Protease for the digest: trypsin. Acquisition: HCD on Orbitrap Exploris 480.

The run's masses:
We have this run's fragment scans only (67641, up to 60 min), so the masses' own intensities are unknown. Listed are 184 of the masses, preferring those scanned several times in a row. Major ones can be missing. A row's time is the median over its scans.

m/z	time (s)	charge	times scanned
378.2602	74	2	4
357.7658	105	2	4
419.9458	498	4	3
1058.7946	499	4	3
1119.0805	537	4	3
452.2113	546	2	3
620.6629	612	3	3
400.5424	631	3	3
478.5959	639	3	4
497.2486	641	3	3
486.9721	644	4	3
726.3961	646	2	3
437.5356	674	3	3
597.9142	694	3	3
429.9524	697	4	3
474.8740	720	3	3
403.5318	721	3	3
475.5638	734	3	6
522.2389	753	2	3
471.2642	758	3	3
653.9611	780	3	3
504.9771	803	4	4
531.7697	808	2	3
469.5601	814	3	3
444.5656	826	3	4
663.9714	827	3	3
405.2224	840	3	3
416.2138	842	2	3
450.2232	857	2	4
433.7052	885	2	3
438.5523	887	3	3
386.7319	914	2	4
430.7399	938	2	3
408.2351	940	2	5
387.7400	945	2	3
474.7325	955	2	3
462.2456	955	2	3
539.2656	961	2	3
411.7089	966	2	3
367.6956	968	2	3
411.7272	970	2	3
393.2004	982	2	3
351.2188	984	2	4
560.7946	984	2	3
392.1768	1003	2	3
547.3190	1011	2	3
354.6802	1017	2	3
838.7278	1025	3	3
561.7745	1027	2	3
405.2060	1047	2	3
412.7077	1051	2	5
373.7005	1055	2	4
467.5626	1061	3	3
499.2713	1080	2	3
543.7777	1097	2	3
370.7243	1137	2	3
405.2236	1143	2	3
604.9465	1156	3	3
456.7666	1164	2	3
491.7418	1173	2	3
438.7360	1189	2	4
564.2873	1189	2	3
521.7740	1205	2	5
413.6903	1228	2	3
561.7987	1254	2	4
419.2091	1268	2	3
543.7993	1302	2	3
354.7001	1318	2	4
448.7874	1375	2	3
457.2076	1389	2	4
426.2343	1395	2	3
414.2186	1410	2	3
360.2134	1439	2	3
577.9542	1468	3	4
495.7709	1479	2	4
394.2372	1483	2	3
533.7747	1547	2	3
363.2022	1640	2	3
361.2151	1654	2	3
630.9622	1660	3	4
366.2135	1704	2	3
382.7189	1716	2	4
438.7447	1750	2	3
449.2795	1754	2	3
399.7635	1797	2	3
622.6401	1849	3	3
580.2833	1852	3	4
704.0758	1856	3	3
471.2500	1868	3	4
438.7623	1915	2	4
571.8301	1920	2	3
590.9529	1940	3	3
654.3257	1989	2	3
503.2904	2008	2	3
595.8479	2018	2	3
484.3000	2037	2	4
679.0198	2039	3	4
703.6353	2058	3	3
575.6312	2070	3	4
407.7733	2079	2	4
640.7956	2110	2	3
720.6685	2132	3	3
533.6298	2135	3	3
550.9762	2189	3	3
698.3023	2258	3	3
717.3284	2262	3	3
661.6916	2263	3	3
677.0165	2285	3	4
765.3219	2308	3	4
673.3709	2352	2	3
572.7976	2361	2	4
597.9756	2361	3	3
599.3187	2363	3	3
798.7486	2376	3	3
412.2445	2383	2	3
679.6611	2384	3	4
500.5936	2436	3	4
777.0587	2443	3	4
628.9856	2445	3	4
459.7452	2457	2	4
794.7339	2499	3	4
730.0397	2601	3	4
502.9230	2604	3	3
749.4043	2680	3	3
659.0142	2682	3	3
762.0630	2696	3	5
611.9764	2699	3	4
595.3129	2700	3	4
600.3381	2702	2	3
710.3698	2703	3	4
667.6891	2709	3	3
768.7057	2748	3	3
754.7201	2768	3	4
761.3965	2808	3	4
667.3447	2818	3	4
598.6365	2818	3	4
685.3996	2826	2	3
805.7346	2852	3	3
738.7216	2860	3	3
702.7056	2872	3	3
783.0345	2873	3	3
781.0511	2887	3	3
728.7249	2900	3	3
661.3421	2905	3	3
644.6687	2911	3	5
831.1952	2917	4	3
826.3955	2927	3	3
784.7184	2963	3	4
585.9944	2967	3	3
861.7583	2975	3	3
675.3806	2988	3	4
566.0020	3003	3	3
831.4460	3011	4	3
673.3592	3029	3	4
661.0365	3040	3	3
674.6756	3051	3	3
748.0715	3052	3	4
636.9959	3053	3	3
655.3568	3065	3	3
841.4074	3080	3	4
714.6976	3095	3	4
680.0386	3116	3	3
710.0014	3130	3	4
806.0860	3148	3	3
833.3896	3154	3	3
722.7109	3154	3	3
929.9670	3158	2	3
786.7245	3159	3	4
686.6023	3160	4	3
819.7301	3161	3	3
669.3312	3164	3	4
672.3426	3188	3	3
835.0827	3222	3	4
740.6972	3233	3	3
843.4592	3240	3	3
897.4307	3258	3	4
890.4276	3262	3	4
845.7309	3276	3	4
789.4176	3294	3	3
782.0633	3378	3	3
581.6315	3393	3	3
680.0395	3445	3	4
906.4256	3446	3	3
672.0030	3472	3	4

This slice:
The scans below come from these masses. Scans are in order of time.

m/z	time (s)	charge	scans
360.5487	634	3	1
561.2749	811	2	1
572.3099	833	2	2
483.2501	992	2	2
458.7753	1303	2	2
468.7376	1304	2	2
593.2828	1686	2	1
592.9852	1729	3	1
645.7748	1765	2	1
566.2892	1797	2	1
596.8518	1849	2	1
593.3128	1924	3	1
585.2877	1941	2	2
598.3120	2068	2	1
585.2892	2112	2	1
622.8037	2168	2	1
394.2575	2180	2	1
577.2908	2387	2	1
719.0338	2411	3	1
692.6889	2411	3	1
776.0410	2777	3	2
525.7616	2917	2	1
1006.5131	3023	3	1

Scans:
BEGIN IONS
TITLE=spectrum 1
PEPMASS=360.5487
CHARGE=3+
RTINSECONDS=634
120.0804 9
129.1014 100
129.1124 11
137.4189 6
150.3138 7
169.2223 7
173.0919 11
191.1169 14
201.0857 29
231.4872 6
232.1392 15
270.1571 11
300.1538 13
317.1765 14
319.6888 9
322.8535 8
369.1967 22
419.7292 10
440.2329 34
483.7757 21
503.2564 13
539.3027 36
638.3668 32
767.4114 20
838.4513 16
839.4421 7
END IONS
Possible identities:
  IKAEVVAHGR	99%
Peak labels:
m/z 232.1392: y2
m/z 369.1967: y3
m/z 440.2329: y4
m/z 539.3027: y5
m/z 270.1571: y5^2+
m/z 638.3668: y6
m/z 319.6888: y6^2+
m/z 767.4114: y7
m/z 838.4513: y8
m/z 419.7292: y8^2+
m/z 483.7757: y9^2+
m/z 322.8535: y9^3+
m/z 173.0919: int AE-CO
m/z 201.0857: int AE
m/z 300.1538: int AEV
m/z 129.1124: immonium R

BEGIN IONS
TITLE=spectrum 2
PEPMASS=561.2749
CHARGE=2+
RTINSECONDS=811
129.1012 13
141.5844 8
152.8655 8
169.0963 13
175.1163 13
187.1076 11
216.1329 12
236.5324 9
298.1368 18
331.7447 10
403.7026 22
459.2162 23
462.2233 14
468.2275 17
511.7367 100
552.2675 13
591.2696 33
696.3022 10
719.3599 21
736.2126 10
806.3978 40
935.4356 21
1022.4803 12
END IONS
Possible identities:
  VSESKEESAR	99%
Peak labels:
m/z 175.1163: y1
m/z 462.2233: y4
m/z 591.2696: y5
m/z 719.3599: y6
m/z 806.3978: y7
m/z 403.7026: y7^2+
m/z 935.4356: y8
m/z 468.2275: y8^2+
m/z 1022.4803: y9
m/z 511.7367: y9^2+
m/z 187.1076: b2
m/z 459.2162: y8-H2O^2+
m/z 169.0963: b2-H2O
m/z 298.1368: b3-H2O
m/z 552.2675: precursor-H2O^2+
m/z 216.1329: int SK

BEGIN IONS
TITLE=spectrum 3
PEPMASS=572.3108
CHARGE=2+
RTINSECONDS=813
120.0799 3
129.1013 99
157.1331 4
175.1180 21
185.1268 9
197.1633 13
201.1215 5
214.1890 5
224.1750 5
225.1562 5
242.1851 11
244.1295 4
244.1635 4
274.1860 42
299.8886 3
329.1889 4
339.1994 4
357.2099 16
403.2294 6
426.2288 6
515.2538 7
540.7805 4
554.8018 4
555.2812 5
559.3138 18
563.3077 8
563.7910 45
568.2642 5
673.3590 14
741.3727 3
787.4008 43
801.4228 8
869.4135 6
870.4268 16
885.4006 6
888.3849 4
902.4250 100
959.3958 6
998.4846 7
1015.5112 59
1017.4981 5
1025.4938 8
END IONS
Possible identities:
  KLDNNGVEVR	99%
Peak labels:
m/z 175.1180: y1
m/z 274.1860: y2
m/z 403.2294: y3
m/z 559.3138: y5
m/z 673.3590: y6
m/z 787.4008: y7
m/z 902.4250: y8
m/z 1015.5112: y9
m/z 242.1851: b2
m/z 357.2099: b3
m/z 870.4268: b8
m/z 885.4006: y8-NH3
m/z 998.4846: y9-NH3
m/z 224.1750: b2-H2O
m/z 225.1562: b2-NH3
m/z 339.1994: b3-H2O
m/z 568.2642: b5-NH3
m/z 214.1890: a2
m/z 563.7910: precursor-NH3^2+

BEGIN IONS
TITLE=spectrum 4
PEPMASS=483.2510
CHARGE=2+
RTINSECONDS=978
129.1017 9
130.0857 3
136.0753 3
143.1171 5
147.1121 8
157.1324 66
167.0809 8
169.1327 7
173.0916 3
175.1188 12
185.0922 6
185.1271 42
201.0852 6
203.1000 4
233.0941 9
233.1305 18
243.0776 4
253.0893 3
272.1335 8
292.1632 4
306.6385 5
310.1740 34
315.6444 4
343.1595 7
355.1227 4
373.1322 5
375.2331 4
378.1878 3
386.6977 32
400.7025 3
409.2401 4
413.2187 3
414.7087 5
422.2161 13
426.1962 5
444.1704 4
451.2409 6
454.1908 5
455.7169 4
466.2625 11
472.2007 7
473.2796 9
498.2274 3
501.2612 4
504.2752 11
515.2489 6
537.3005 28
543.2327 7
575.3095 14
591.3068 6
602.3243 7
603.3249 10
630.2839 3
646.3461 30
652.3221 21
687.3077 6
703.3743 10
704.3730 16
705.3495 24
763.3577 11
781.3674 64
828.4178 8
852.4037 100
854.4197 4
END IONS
Possible identities:
  IAEDAGVYK	99%
Peak labels:
m/z 147.1121: y1
m/z 310.1740: y2
m/z 409.2401: y3
m/z 466.2625: y4
m/z 537.3005: y5
m/z 652.3221: y6
m/z 781.3674: y7
m/z 852.4037: y8
m/z 185.1271: b2
m/z 129.1017: y1-H2O
m/z 130.0857: y1-NH3
m/z 292.1632: y2-H2O
m/z 763.3577: y7-H2O
m/z 157.1324: a2
m/z 173.0916: int AE-CO
m/z 201.0852: int AE
m/z 343.1595: int DAGV
m/z 373.1322: int EDAG
m/z 136.0753: immonium Y

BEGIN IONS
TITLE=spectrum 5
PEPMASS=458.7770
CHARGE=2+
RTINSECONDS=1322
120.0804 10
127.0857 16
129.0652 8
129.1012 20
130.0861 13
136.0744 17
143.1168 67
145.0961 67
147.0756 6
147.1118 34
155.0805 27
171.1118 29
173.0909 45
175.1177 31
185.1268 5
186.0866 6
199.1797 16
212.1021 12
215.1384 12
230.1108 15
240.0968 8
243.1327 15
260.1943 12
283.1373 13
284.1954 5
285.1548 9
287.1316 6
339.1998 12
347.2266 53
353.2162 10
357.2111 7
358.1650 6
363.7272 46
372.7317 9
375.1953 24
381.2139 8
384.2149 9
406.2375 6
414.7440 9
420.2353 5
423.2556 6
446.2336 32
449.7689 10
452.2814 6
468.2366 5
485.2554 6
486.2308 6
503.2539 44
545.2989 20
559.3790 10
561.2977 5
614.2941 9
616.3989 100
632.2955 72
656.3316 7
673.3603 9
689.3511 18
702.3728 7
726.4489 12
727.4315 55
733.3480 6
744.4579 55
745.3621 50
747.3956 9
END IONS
Possible identities:
  ATQGVISIK	99%
Peak labels:
m/z 147.1118: y1
m/z 260.1943: y2
m/z 347.2266: y3
m/z 559.3790: y5
m/z 616.3989: y6
m/z 744.4579: y7
m/z 372.7317: y7^2+
m/z 423.2556: y8^2+
m/z 173.0909: b2
m/z 129.1012: y1-H2O
m/z 130.0861: y1-NH3
m/z 726.4489: y7-H2O
m/z 727.4315: y7-NH3
m/z 363.7272: y7-H2O^2+
m/z 414.7440: y8-NH3^2+
m/z 155.0805: b2-H2O
m/z 283.1373: b3-H2O
m/z 145.0961: a2
m/z 449.7689: precursor-H2O^2+
m/z 186.0866: int QG
m/z 212.1021: int TQ-H2O
m/z 230.1108: int TQ
m/z 285.1548: int QGV
m/z 287.1316: int TQG
m/z 357.2111: int GVIS

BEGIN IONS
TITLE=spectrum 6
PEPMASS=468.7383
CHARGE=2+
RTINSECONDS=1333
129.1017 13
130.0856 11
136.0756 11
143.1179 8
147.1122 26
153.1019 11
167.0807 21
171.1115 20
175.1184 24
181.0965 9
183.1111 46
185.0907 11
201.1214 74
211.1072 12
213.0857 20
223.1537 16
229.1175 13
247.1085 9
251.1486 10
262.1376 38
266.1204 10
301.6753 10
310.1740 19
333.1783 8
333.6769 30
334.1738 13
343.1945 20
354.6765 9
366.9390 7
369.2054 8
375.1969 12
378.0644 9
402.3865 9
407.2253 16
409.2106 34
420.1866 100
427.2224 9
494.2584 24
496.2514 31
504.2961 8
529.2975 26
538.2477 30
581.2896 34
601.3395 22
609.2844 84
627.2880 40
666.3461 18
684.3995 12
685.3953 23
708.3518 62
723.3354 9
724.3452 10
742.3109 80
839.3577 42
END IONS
Possible identities:
  EVVAEFDK	99%
Peak labels:
m/z 147.1122: y1
m/z 262.1376: y2
m/z 409.2106: y3
m/z 538.2477: y4
m/z 609.2844: y5
m/z 708.3518: y6
m/z 354.6765: y6^2+
m/z 229.1175: b2
m/z 129.1017: y1-H2O
m/z 130.0856: y1-NH3
m/z 211.1072: b2-H2O
m/z 310.1740: b3-H2O
m/z 201.1214: a2

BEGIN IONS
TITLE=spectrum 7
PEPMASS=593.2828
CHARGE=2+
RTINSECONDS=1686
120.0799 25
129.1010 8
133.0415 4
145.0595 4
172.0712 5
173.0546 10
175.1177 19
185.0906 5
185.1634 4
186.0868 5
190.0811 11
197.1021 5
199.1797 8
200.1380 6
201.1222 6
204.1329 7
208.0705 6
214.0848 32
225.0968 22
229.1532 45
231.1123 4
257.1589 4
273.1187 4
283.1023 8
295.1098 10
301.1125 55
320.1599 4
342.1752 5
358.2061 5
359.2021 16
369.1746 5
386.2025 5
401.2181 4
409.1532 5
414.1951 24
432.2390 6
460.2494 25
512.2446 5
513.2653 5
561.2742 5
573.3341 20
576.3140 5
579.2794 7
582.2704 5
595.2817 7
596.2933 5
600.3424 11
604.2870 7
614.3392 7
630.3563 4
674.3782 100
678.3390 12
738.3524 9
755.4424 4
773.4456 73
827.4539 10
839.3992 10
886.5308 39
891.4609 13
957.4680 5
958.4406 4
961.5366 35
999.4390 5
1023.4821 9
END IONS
Possible identities:
  FM[Oxidation]NVVM[Oxidation]LDGK	90%
Peak labels:
m/z 204.1329: y2
m/z 432.2390: y4
m/z 579.2794: y5
m/z 678.3390: y6
m/z 891.4609: y8
m/z 295.1098: b2
m/z 409.1532: b3
m/z 129.1010: y1-H2O
m/z 561.2742: y5-H2O
m/z 827.4539: y8-CH4SO
m/z 231.1123: b2-CH4SO
m/z 120.0799: immonium F
Likely also present: STC[Carbamidomethyl]TGVEMFR, 2+, precursor 594.26. Ions: y1 175.1177, y4 582.2704, y6 738.3524, y7 839.3992, y8 999.4390

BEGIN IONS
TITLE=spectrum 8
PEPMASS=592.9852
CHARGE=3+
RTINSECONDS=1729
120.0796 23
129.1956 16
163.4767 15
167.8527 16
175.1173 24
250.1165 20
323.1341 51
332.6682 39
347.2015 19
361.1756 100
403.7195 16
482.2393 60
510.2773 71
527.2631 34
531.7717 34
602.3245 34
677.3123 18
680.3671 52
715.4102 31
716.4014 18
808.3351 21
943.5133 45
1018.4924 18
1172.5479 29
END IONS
Possible identities:
  RNNAAHGIEVIGEQLR	99%
Peak labels:
m/z 175.1173: y1
m/z 602.3245: y5
m/z 715.4102: y6
m/z 943.5133: y8
m/z 527.2631: b5
m/z 332.6682: b6^2+
m/z 361.1756: b7^2+
m/z 482.2393: b9^2+
m/z 531.7717: b10^2+

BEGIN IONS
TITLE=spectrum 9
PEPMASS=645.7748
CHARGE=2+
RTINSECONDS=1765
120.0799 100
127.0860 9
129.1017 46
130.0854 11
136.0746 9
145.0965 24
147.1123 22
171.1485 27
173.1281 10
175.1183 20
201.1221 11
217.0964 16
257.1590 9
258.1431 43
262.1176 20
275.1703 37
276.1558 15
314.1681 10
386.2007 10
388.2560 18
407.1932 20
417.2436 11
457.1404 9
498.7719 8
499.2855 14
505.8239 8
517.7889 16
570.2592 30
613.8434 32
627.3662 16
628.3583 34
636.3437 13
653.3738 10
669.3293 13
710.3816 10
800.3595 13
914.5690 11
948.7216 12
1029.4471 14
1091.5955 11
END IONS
Possible identities:
  FNNDMVYMEK	99%
Peak labels:
m/z 147.1123: y1
m/z 276.1558: y2
m/z 407.1932: y3
m/z 570.2592: y4
m/z 669.3293: y5
m/z 800.3595: y6
m/z 1029.4471: y8
m/z 262.1176: b2
m/z 129.1017: y1-H2O
m/z 130.0854: y1-NH3
m/z 258.1431: y2-H2O
m/z 120.0799: immonium F
m/z 136.0746: immonium Y

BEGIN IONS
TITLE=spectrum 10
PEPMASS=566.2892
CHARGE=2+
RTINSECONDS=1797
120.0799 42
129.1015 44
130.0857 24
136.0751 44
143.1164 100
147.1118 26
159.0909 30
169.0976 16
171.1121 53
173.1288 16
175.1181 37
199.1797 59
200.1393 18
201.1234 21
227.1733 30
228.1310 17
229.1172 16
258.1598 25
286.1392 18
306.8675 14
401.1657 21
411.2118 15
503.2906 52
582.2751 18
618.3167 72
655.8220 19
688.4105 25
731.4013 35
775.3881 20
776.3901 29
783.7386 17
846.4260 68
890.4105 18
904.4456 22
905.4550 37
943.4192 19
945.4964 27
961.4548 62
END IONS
Possible identities:
  GLDDLDGSIAR	90%
Peak labels:
m/z 175.1181: y1
m/z 503.2906: y5
m/z 618.3167: y6
m/z 731.4013: y7
m/z 846.4260: y8
m/z 961.4548: y9
m/z 171.1121: b2
m/z 286.1392: b3
m/z 401.1657: b4
m/z 143.1164: a2
m/z 173.1288: int SI-CO
m/z 201.1234: int SI
m/z 229.1172: int LD

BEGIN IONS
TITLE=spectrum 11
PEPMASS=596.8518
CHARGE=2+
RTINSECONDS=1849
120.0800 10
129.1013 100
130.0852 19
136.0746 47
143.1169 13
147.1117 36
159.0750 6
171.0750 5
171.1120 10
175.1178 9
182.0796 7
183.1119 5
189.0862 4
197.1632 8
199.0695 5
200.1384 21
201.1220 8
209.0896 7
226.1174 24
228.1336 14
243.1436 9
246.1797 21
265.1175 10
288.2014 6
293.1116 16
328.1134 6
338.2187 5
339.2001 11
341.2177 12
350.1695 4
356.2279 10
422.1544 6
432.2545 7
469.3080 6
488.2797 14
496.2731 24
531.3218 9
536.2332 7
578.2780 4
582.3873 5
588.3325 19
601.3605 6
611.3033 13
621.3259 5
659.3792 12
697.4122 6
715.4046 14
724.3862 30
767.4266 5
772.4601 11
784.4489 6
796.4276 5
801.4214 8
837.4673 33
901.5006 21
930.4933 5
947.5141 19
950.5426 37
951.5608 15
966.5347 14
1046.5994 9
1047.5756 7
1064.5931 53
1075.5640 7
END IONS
Possible identities:
  KNLLIDSYVK	99%
Peak labels:
m/z 147.1117: y1
m/z 246.1797: y2
m/z 496.2731: y4
m/z 611.3033: y5
m/z 724.3862: y6
m/z 837.4673: y7
m/z 950.5426: y8
m/z 1064.5931: y9
m/z 243.1436: b2
m/z 356.2279: b3
m/z 469.3080: b4
m/z 582.3873: b5
m/z 697.4122: b6
m/z 784.4489: b7
m/z 947.5141: b8
m/z 1046.5994: b9
m/z 129.1013: y1-H2O
m/z 130.0852: y1-NH3
m/z 1047.5756: y9-NH3
m/z 226.1174: b2-NH3
m/z 338.2187: b3-H2O
m/z 339.2001: b3-NH3
m/z 767.4266: b7-NH3
m/z 930.4933: b8-NH3
m/z 588.3325: precursor-NH3^2+
m/z 200.1384: int NL-CO
m/z 228.1336: int NL
m/z 341.2177: int NLL
m/z 350.1695: int SYV
m/z 136.0746: immonium Y

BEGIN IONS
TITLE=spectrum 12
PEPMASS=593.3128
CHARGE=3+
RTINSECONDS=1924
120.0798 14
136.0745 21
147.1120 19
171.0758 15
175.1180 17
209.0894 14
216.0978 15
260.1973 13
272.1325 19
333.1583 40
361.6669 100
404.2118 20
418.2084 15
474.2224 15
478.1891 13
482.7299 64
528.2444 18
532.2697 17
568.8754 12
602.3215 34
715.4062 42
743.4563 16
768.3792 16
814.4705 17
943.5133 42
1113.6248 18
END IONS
Relative to scan 8, the neutral mass is about 0.98 Da heavier. Recurring here: scan 8's y1, y5, y6 and y8. Shifted by that mass, divided by the ion's charge: scan 8's b5 to 528.2444, b6^2+ to 333.1583, b7^2+ to 361.6669, b9^2+ to 482.7299, b10^2+ to 532.2697.
Possible identities:
  RN[Deamidated]NAAHGIEVIGEQLR	80%
  RNN[Deamidated]AAHGIEVIGEQLR	15%
Peak labels, taking the likeliest candidate:
m/z 175.1180: y1
m/z 602.3215: y5
m/z 715.4062: y6
m/z 814.4705: y7
m/z 943.5133: y8
m/z 1113.6248: y10
m/z 272.1325: b2
m/z 528.2444: b5
m/z 333.1583: b6^2+
m/z 361.6669: b7^2+
m/z 418.2084: b8^2+
m/z 482.7299: b9^2+
m/z 532.2697: b10^2+
m/z 474.2224: b9-NH3^2+

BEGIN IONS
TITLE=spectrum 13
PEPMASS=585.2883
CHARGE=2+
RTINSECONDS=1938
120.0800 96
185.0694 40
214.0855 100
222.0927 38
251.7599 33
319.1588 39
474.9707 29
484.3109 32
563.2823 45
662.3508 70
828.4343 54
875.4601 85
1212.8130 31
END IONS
Relative to scan 7, this peptide measures about 15.99 Da lighter. Shifted by that mass: scan 7's y5 to 563.2823, y6 to 662.3508, y8 to 875.4601.
Possible identities:
  FM[Oxidation]NVVMLDGK	90%
Peak labels:
m/z 319.1588: y3
m/z 563.2823: y5
m/z 662.3508: y6
m/z 875.4601: y8
m/z 120.0800: immonium F

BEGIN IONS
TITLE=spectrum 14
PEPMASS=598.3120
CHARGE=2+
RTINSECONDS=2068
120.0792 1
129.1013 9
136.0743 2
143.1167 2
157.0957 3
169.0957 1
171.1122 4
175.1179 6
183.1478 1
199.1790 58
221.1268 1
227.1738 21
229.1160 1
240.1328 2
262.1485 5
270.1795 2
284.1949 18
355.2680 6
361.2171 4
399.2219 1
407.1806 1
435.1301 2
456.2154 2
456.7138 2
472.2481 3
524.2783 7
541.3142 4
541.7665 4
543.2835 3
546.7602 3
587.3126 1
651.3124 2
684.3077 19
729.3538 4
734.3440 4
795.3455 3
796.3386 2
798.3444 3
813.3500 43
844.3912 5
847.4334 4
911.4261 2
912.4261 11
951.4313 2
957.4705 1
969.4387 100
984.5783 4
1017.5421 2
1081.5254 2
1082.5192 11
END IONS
Possible identities: no peptide assigned

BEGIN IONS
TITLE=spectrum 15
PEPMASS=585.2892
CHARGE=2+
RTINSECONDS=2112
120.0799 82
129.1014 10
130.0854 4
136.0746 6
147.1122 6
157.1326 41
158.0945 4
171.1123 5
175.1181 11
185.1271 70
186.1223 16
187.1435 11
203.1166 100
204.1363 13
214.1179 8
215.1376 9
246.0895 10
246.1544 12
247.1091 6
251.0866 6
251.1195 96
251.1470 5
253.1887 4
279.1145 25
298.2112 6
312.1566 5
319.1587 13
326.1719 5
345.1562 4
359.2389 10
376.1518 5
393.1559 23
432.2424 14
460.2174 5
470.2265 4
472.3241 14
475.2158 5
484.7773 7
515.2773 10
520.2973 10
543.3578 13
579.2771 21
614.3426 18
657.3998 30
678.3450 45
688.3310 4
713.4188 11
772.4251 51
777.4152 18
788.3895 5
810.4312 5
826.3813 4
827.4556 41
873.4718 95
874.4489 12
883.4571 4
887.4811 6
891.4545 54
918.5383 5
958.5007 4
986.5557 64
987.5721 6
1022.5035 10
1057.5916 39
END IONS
Relative to scan 7, this peptide measures about 15.99 Da lighter. Recurring here: scan 7's y2, y4, y5, y6 and y8. Shifted by that mass: scan 7's b2 to 279.1145, b3 to 393.1559.
Possible identities:
  FMNVVM[Oxidation]LDGK	99%
Peak labels:
m/z 147.1122: y1
m/z 204.1363: y2
m/z 319.1587: y3
m/z 432.2424: y4
m/z 579.2771: y5
m/z 678.3450: y6
m/z 777.4152: y7
m/z 891.4545: y8
m/z 1022.5035: y9
m/z 279.1145: b2
m/z 393.1559: b3
m/z 129.1014: y1-H2O
m/z 130.0854: y1-NH3
m/z 186.1223: y2-H2O
m/z 515.2773: y5-CH4SO
m/z 614.3426: y6-CH4SO
m/z 713.4188: y7-CH4SO
m/z 827.4556: y8-CH4SO
m/z 958.5007: y9-CH4SO
m/z 251.1195: a2
m/z 345.1562: int MNV
m/z 376.1518: int M[Oxidation]LD
m/z 460.2174: int NVVM[Oxidation]
m/z 475.2158: int VM[Oxidation]LD
m/z 120.0799: immonium F

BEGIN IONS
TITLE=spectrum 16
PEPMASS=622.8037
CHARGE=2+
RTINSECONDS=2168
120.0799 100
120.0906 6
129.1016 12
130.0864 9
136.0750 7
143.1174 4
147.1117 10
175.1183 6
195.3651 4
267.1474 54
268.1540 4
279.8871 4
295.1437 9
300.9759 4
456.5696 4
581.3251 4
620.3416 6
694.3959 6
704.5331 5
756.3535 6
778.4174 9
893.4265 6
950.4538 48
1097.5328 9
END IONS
Possible identities:
  FFGDSAASMAIK	95%
Peak labels:
m/z 147.1117: y1
m/z 620.3416: y6
m/z 778.4174: y8
m/z 893.4265: y9
m/z 950.4538: y10
m/z 1097.5328: y11
m/z 295.1437: b2
m/z 129.1016: y1-H2O
m/z 130.0864: y1-NH3
m/z 267.1474: a2
m/z 120.0799: immonium F

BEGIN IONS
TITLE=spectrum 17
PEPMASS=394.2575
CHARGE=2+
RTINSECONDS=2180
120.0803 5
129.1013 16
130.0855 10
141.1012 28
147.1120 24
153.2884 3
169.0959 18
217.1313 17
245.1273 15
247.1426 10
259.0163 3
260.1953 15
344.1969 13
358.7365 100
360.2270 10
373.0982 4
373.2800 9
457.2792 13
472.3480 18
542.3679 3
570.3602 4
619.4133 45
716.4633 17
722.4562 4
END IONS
Possible identities:
  APFVLLK	95%
Peak labels:
m/z 147.1120: y1
m/z 260.1953: y2
m/z 373.2800: y3
m/z 472.3480: y4
m/z 619.4133: y5
m/z 716.4633: y6
m/z 358.7365: y6^2+
m/z 169.0959: b2
m/z 129.1013: y1-H2O
m/z 130.0855: y1-NH3
m/z 141.1012: a2
m/z 217.1313: int PF-CO
m/z 245.1273: int PF
m/z 247.1426: int FV
m/z 344.1969: int PFV
m/z 360.2270: int FVL
m/z 457.2792: int PFVL
m/z 570.3602: int PFVLL
m/z 120.0803: immonium F

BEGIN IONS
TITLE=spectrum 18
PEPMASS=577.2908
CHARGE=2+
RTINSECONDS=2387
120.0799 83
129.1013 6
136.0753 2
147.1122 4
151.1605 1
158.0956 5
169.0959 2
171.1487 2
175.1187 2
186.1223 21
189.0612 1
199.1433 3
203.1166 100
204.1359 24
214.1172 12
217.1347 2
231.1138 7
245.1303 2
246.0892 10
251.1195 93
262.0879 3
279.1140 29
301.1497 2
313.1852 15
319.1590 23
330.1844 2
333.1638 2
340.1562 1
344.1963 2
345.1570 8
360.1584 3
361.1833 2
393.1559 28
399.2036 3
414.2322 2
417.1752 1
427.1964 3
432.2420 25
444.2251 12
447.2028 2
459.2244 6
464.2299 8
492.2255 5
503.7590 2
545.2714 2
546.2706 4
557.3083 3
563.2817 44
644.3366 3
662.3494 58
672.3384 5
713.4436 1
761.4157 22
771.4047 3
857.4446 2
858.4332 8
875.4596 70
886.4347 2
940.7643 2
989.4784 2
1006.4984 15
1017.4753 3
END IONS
Compared with scan 13, the neutral mass is about 16.00 Da lighter. Shared peaks include that scan's y3, y5, y6 and y8.
Possible identities:
  FMNVVMLDGK	99%
Peak labels:
m/z 147.1122: y1
m/z 204.1359: y2
m/z 319.1590: y3
m/z 432.2420: y4
m/z 563.2817: y5
m/z 662.3494: y6
m/z 761.4157: y7
m/z 875.4596: y8
m/z 1006.4984: y9
m/z 279.1140: b2
m/z 393.1559: b3
m/z 492.2255: b4
m/z 129.1013: y1-H2O
m/z 186.1223: y2-H2O
m/z 301.1497: y3-H2O
m/z 414.2322: y4-H2O
m/z 545.2714: y5-H2O
m/z 644.3366: y6-H2O
m/z 857.4446: y8-H2O
m/z 858.4332: y8-NH3
m/z 989.4784: y9-NH3
m/z 251.1195: a2
m/z 464.2299: a4
m/z 171.1487: int VV-CO
m/z 199.1433: int VV
m/z 214.1172: int NV
m/z 217.1347: int ML-CO
m/z 231.1138: int VM
m/z 245.1303: int ML
m/z 246.0892: int MN
m/z 313.1852: int NVV
m/z 330.1844: int VVM
m/z 344.1963: int VML
m/z 345.1570: int MNV
m/z 360.1584: int MLD
m/z 417.1752: int MLDG
m/z 444.2251: int MNVV
m/z 459.2244: int VMLD
m/z 120.0799: immonium F

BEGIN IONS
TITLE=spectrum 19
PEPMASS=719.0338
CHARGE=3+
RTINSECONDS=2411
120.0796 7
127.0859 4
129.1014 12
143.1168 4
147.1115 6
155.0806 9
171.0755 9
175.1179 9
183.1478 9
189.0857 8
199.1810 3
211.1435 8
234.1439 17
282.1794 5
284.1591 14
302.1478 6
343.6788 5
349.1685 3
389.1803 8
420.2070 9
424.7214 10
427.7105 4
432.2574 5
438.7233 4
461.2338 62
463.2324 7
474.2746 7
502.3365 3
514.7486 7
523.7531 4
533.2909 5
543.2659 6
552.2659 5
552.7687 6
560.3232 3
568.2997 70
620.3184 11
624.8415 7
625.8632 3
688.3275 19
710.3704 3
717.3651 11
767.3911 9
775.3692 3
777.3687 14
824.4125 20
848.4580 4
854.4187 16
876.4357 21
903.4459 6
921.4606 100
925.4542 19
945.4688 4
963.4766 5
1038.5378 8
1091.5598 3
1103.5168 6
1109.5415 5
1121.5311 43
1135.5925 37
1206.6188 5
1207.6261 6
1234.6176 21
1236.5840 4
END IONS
Possible identities:
  KGFVQC[Carbamidomethyl]GVSTGIPGFSIADSK	99%
Peak labels:
m/z 147.1115: y1
m/z 234.1439: y2
m/z 349.1685: y3
m/z 420.2070: y4
m/z 533.2909: y5
m/z 620.3184: y6
m/z 767.3911: y7
m/z 824.4125: y8
m/z 921.4606: y9
m/z 461.2338: y9^2+
m/z 1091.5598: y11
m/z 432.2574: b4
m/z 560.3232: b5
m/z 777.3687: b7
m/z 876.4357: b8
m/z 438.7233: b8^2+
m/z 963.4766: b9
m/z 1121.5311: b11
m/z 1234.6176: b12
m/z 129.1014: y1-H2O
m/z 302.1478: y6-NH3^2+
m/z 903.4459: y9-H2O
m/z 945.4688: b9-H2O
m/z 523.7531: b10-H2O^2+
m/z 1103.5168: b11-H2O
m/z 552.2659: b11-H2O^2+
m/z 552.7687: b11-NH3^2+
m/z 1206.6188: a12
m/z 127.0859: int PG-CO
m/z 155.0806: int PG
m/z 171.0755: int ST-H2O
m/z 183.1478: int IP-CO
m/z 189.0857: int ST
m/z 211.1435: int IP
m/z 389.1803: int PGFS
m/z 120.0796: immonium F
m/z 1207.6261: a12 isotope

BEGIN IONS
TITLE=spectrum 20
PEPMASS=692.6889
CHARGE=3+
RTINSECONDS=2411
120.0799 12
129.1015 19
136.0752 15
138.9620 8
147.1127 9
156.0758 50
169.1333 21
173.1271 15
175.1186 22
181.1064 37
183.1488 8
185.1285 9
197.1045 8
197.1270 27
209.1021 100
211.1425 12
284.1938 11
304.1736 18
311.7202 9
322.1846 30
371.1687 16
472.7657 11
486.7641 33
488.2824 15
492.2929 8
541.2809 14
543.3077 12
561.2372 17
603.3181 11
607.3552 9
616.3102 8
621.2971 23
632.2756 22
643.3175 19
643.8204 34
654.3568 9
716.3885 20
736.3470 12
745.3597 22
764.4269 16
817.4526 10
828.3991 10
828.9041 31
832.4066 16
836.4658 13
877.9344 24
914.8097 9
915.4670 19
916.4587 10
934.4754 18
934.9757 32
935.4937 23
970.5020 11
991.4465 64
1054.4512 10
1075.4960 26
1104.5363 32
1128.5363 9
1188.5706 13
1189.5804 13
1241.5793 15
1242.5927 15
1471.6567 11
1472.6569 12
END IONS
Possible identities:
  HAIVAITEHIC[Carbamidomethyl]DIDELAR	99%
Peak labels:
m/z 175.1186: y1
m/z 488.2824: y4
m/z 603.3181: y5
m/z 716.3885: y6
m/z 991.4465: y8
m/z 1104.5363: y9
m/z 1241.5793: y10
m/z 621.2971: y10^2+
m/z 1471.6567: y12
m/z 736.3470: y12^2+
m/z 828.3991: y14^2+
m/z 877.9344: y15^2+
m/z 934.4754: y16^2+
m/z 209.1021: b2
m/z 322.1846: b3
m/z 492.2929: b5
m/z 486.7641: b9^2+
m/z 543.3077: b10^2+
m/z 304.1736: b3-H2O
m/z 817.4526: b8-H2O
m/z 181.1064: a2
m/z 185.1285: int AI
m/z 284.1938: int AIV
m/z 934.9757: y16^2+ isotope
m/z 1242.5927: y10 isotope
m/z 1472.6569: y12 isotope

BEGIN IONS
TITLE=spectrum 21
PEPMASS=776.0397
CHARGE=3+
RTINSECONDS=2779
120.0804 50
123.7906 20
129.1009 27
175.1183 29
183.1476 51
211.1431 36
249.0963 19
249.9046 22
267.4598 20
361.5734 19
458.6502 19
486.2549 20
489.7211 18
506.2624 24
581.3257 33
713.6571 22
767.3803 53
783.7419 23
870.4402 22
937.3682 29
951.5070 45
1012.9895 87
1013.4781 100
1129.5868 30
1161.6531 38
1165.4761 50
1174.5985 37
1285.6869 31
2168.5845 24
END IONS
Possible identities: not identified

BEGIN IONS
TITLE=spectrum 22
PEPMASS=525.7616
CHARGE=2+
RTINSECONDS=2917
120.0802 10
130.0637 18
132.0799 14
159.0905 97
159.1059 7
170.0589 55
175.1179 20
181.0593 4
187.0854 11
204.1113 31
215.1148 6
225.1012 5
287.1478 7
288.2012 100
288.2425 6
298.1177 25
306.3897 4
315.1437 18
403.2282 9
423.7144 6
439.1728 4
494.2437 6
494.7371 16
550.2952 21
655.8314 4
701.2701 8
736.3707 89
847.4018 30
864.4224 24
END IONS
Possible identities:
  WQWFDIR	99%
Peak labels:
m/z 175.1179: y1
m/z 288.2012: y2
m/z 403.2282: y3
m/z 550.2952: y4
m/z 736.3707: y5
m/z 864.4224: y6
m/z 315.1437: b2
m/z 847.4018: y6-NH3
m/z 423.7144: y6-H2O^2+
m/z 298.1177: b2-NH3
m/z 287.1478: a2
m/z 120.0802: immonium F
m/z 159.0905: immonium W

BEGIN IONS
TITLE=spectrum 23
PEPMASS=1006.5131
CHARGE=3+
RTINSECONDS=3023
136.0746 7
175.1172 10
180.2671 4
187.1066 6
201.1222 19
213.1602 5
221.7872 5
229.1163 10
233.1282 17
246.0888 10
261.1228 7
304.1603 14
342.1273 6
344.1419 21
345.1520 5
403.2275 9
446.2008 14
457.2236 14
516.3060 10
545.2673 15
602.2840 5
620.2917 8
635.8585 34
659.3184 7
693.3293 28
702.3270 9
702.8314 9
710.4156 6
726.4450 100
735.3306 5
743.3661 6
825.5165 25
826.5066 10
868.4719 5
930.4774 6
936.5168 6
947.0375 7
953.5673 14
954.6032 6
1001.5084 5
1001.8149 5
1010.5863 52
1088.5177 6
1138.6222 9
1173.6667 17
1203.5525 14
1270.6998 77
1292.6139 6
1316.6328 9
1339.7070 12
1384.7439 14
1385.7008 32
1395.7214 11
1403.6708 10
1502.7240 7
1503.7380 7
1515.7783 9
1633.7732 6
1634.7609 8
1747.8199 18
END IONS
Possible identities:
  DIDLYNKPEDISVMNPYGQVPILVER	99%
Peak labels:
m/z 175.1172: y1
m/z 304.1603: y2
m/z 403.2275: y3
m/z 516.3060: y4
m/z 726.4450: y6
m/z 825.5165: y7
m/z 953.5673: y8
m/z 1010.5863: y9
m/z 1173.6667: y10
m/z 1270.6998: y11
m/z 635.8585: y11^2+
m/z 1384.7439: y12
m/z 1515.7783: y13
m/z 229.1163: b2
m/z 344.1419: b3
m/z 457.2236: b4
m/z 620.2917: b5
m/z 1088.5177: b9
m/z 1203.5525: b10
m/z 602.2840: b10^2+
m/z 1316.6328: b11
m/z 1403.6708: b12
m/z 702.3270: b12^2+
m/z 1502.7240: b13
m/z 1633.7732: b14
m/z 1747.8199: b15
m/z 693.3293: b12-H2O^2+
m/z 743.3661: b13-NH3^2+
m/z 201.1222: a2
m/z 187.1066: int SV
m/z 213.1602: int LV
m/z 233.1282: int PY-CO
m/z 246.0888: int MN
m/z 261.1228: int PY
m/z 342.1273: int PED
m/z 446.2008: int PYGQ
m/z 545.2673: int PYGQV
m/z 136.0746: immonium Y
m/z 702.8314: b12^2+ isotope
m/z 1503.7380: b13 isotope

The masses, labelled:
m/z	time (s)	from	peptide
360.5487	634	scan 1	IKAEVVAHGR
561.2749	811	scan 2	VSESKEESAR
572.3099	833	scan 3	KLDNNGVEVR
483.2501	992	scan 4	IAEDAGVYK
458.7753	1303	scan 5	ATQGVISIK
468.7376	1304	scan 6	EVVAEFDK
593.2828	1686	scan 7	FM[Oxidation]NVVM[Oxidation]LDGK
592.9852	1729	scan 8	RNNAAHGIEVIGEQLR
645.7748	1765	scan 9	FNNDMVYMEK
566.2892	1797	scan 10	GLDDLDGSIAR
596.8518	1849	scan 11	KNLLIDSYVK
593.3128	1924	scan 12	RN[Deamidated]NAAHGIEVIGEQLR (site uncertain)
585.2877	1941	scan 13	FM[Oxidation]NVVMLDGK
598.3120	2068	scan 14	not assigned
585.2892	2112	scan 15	FMNVVM[Oxidation]LDGK
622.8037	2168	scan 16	FFGDSAASMAIK
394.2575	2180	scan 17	APFVLLK
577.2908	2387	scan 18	FMNVVMLDGK
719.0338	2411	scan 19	KGFVQC[Carbamidomethyl]GVSTGIPGFSIADSK
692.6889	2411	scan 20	HAIVAITEHIC[Carbamidomethyl]DIDELAR
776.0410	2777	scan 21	not assigned
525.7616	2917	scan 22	WQWFDIR
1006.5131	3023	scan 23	DIDLYNKPEDISVMNPYGQVPILVER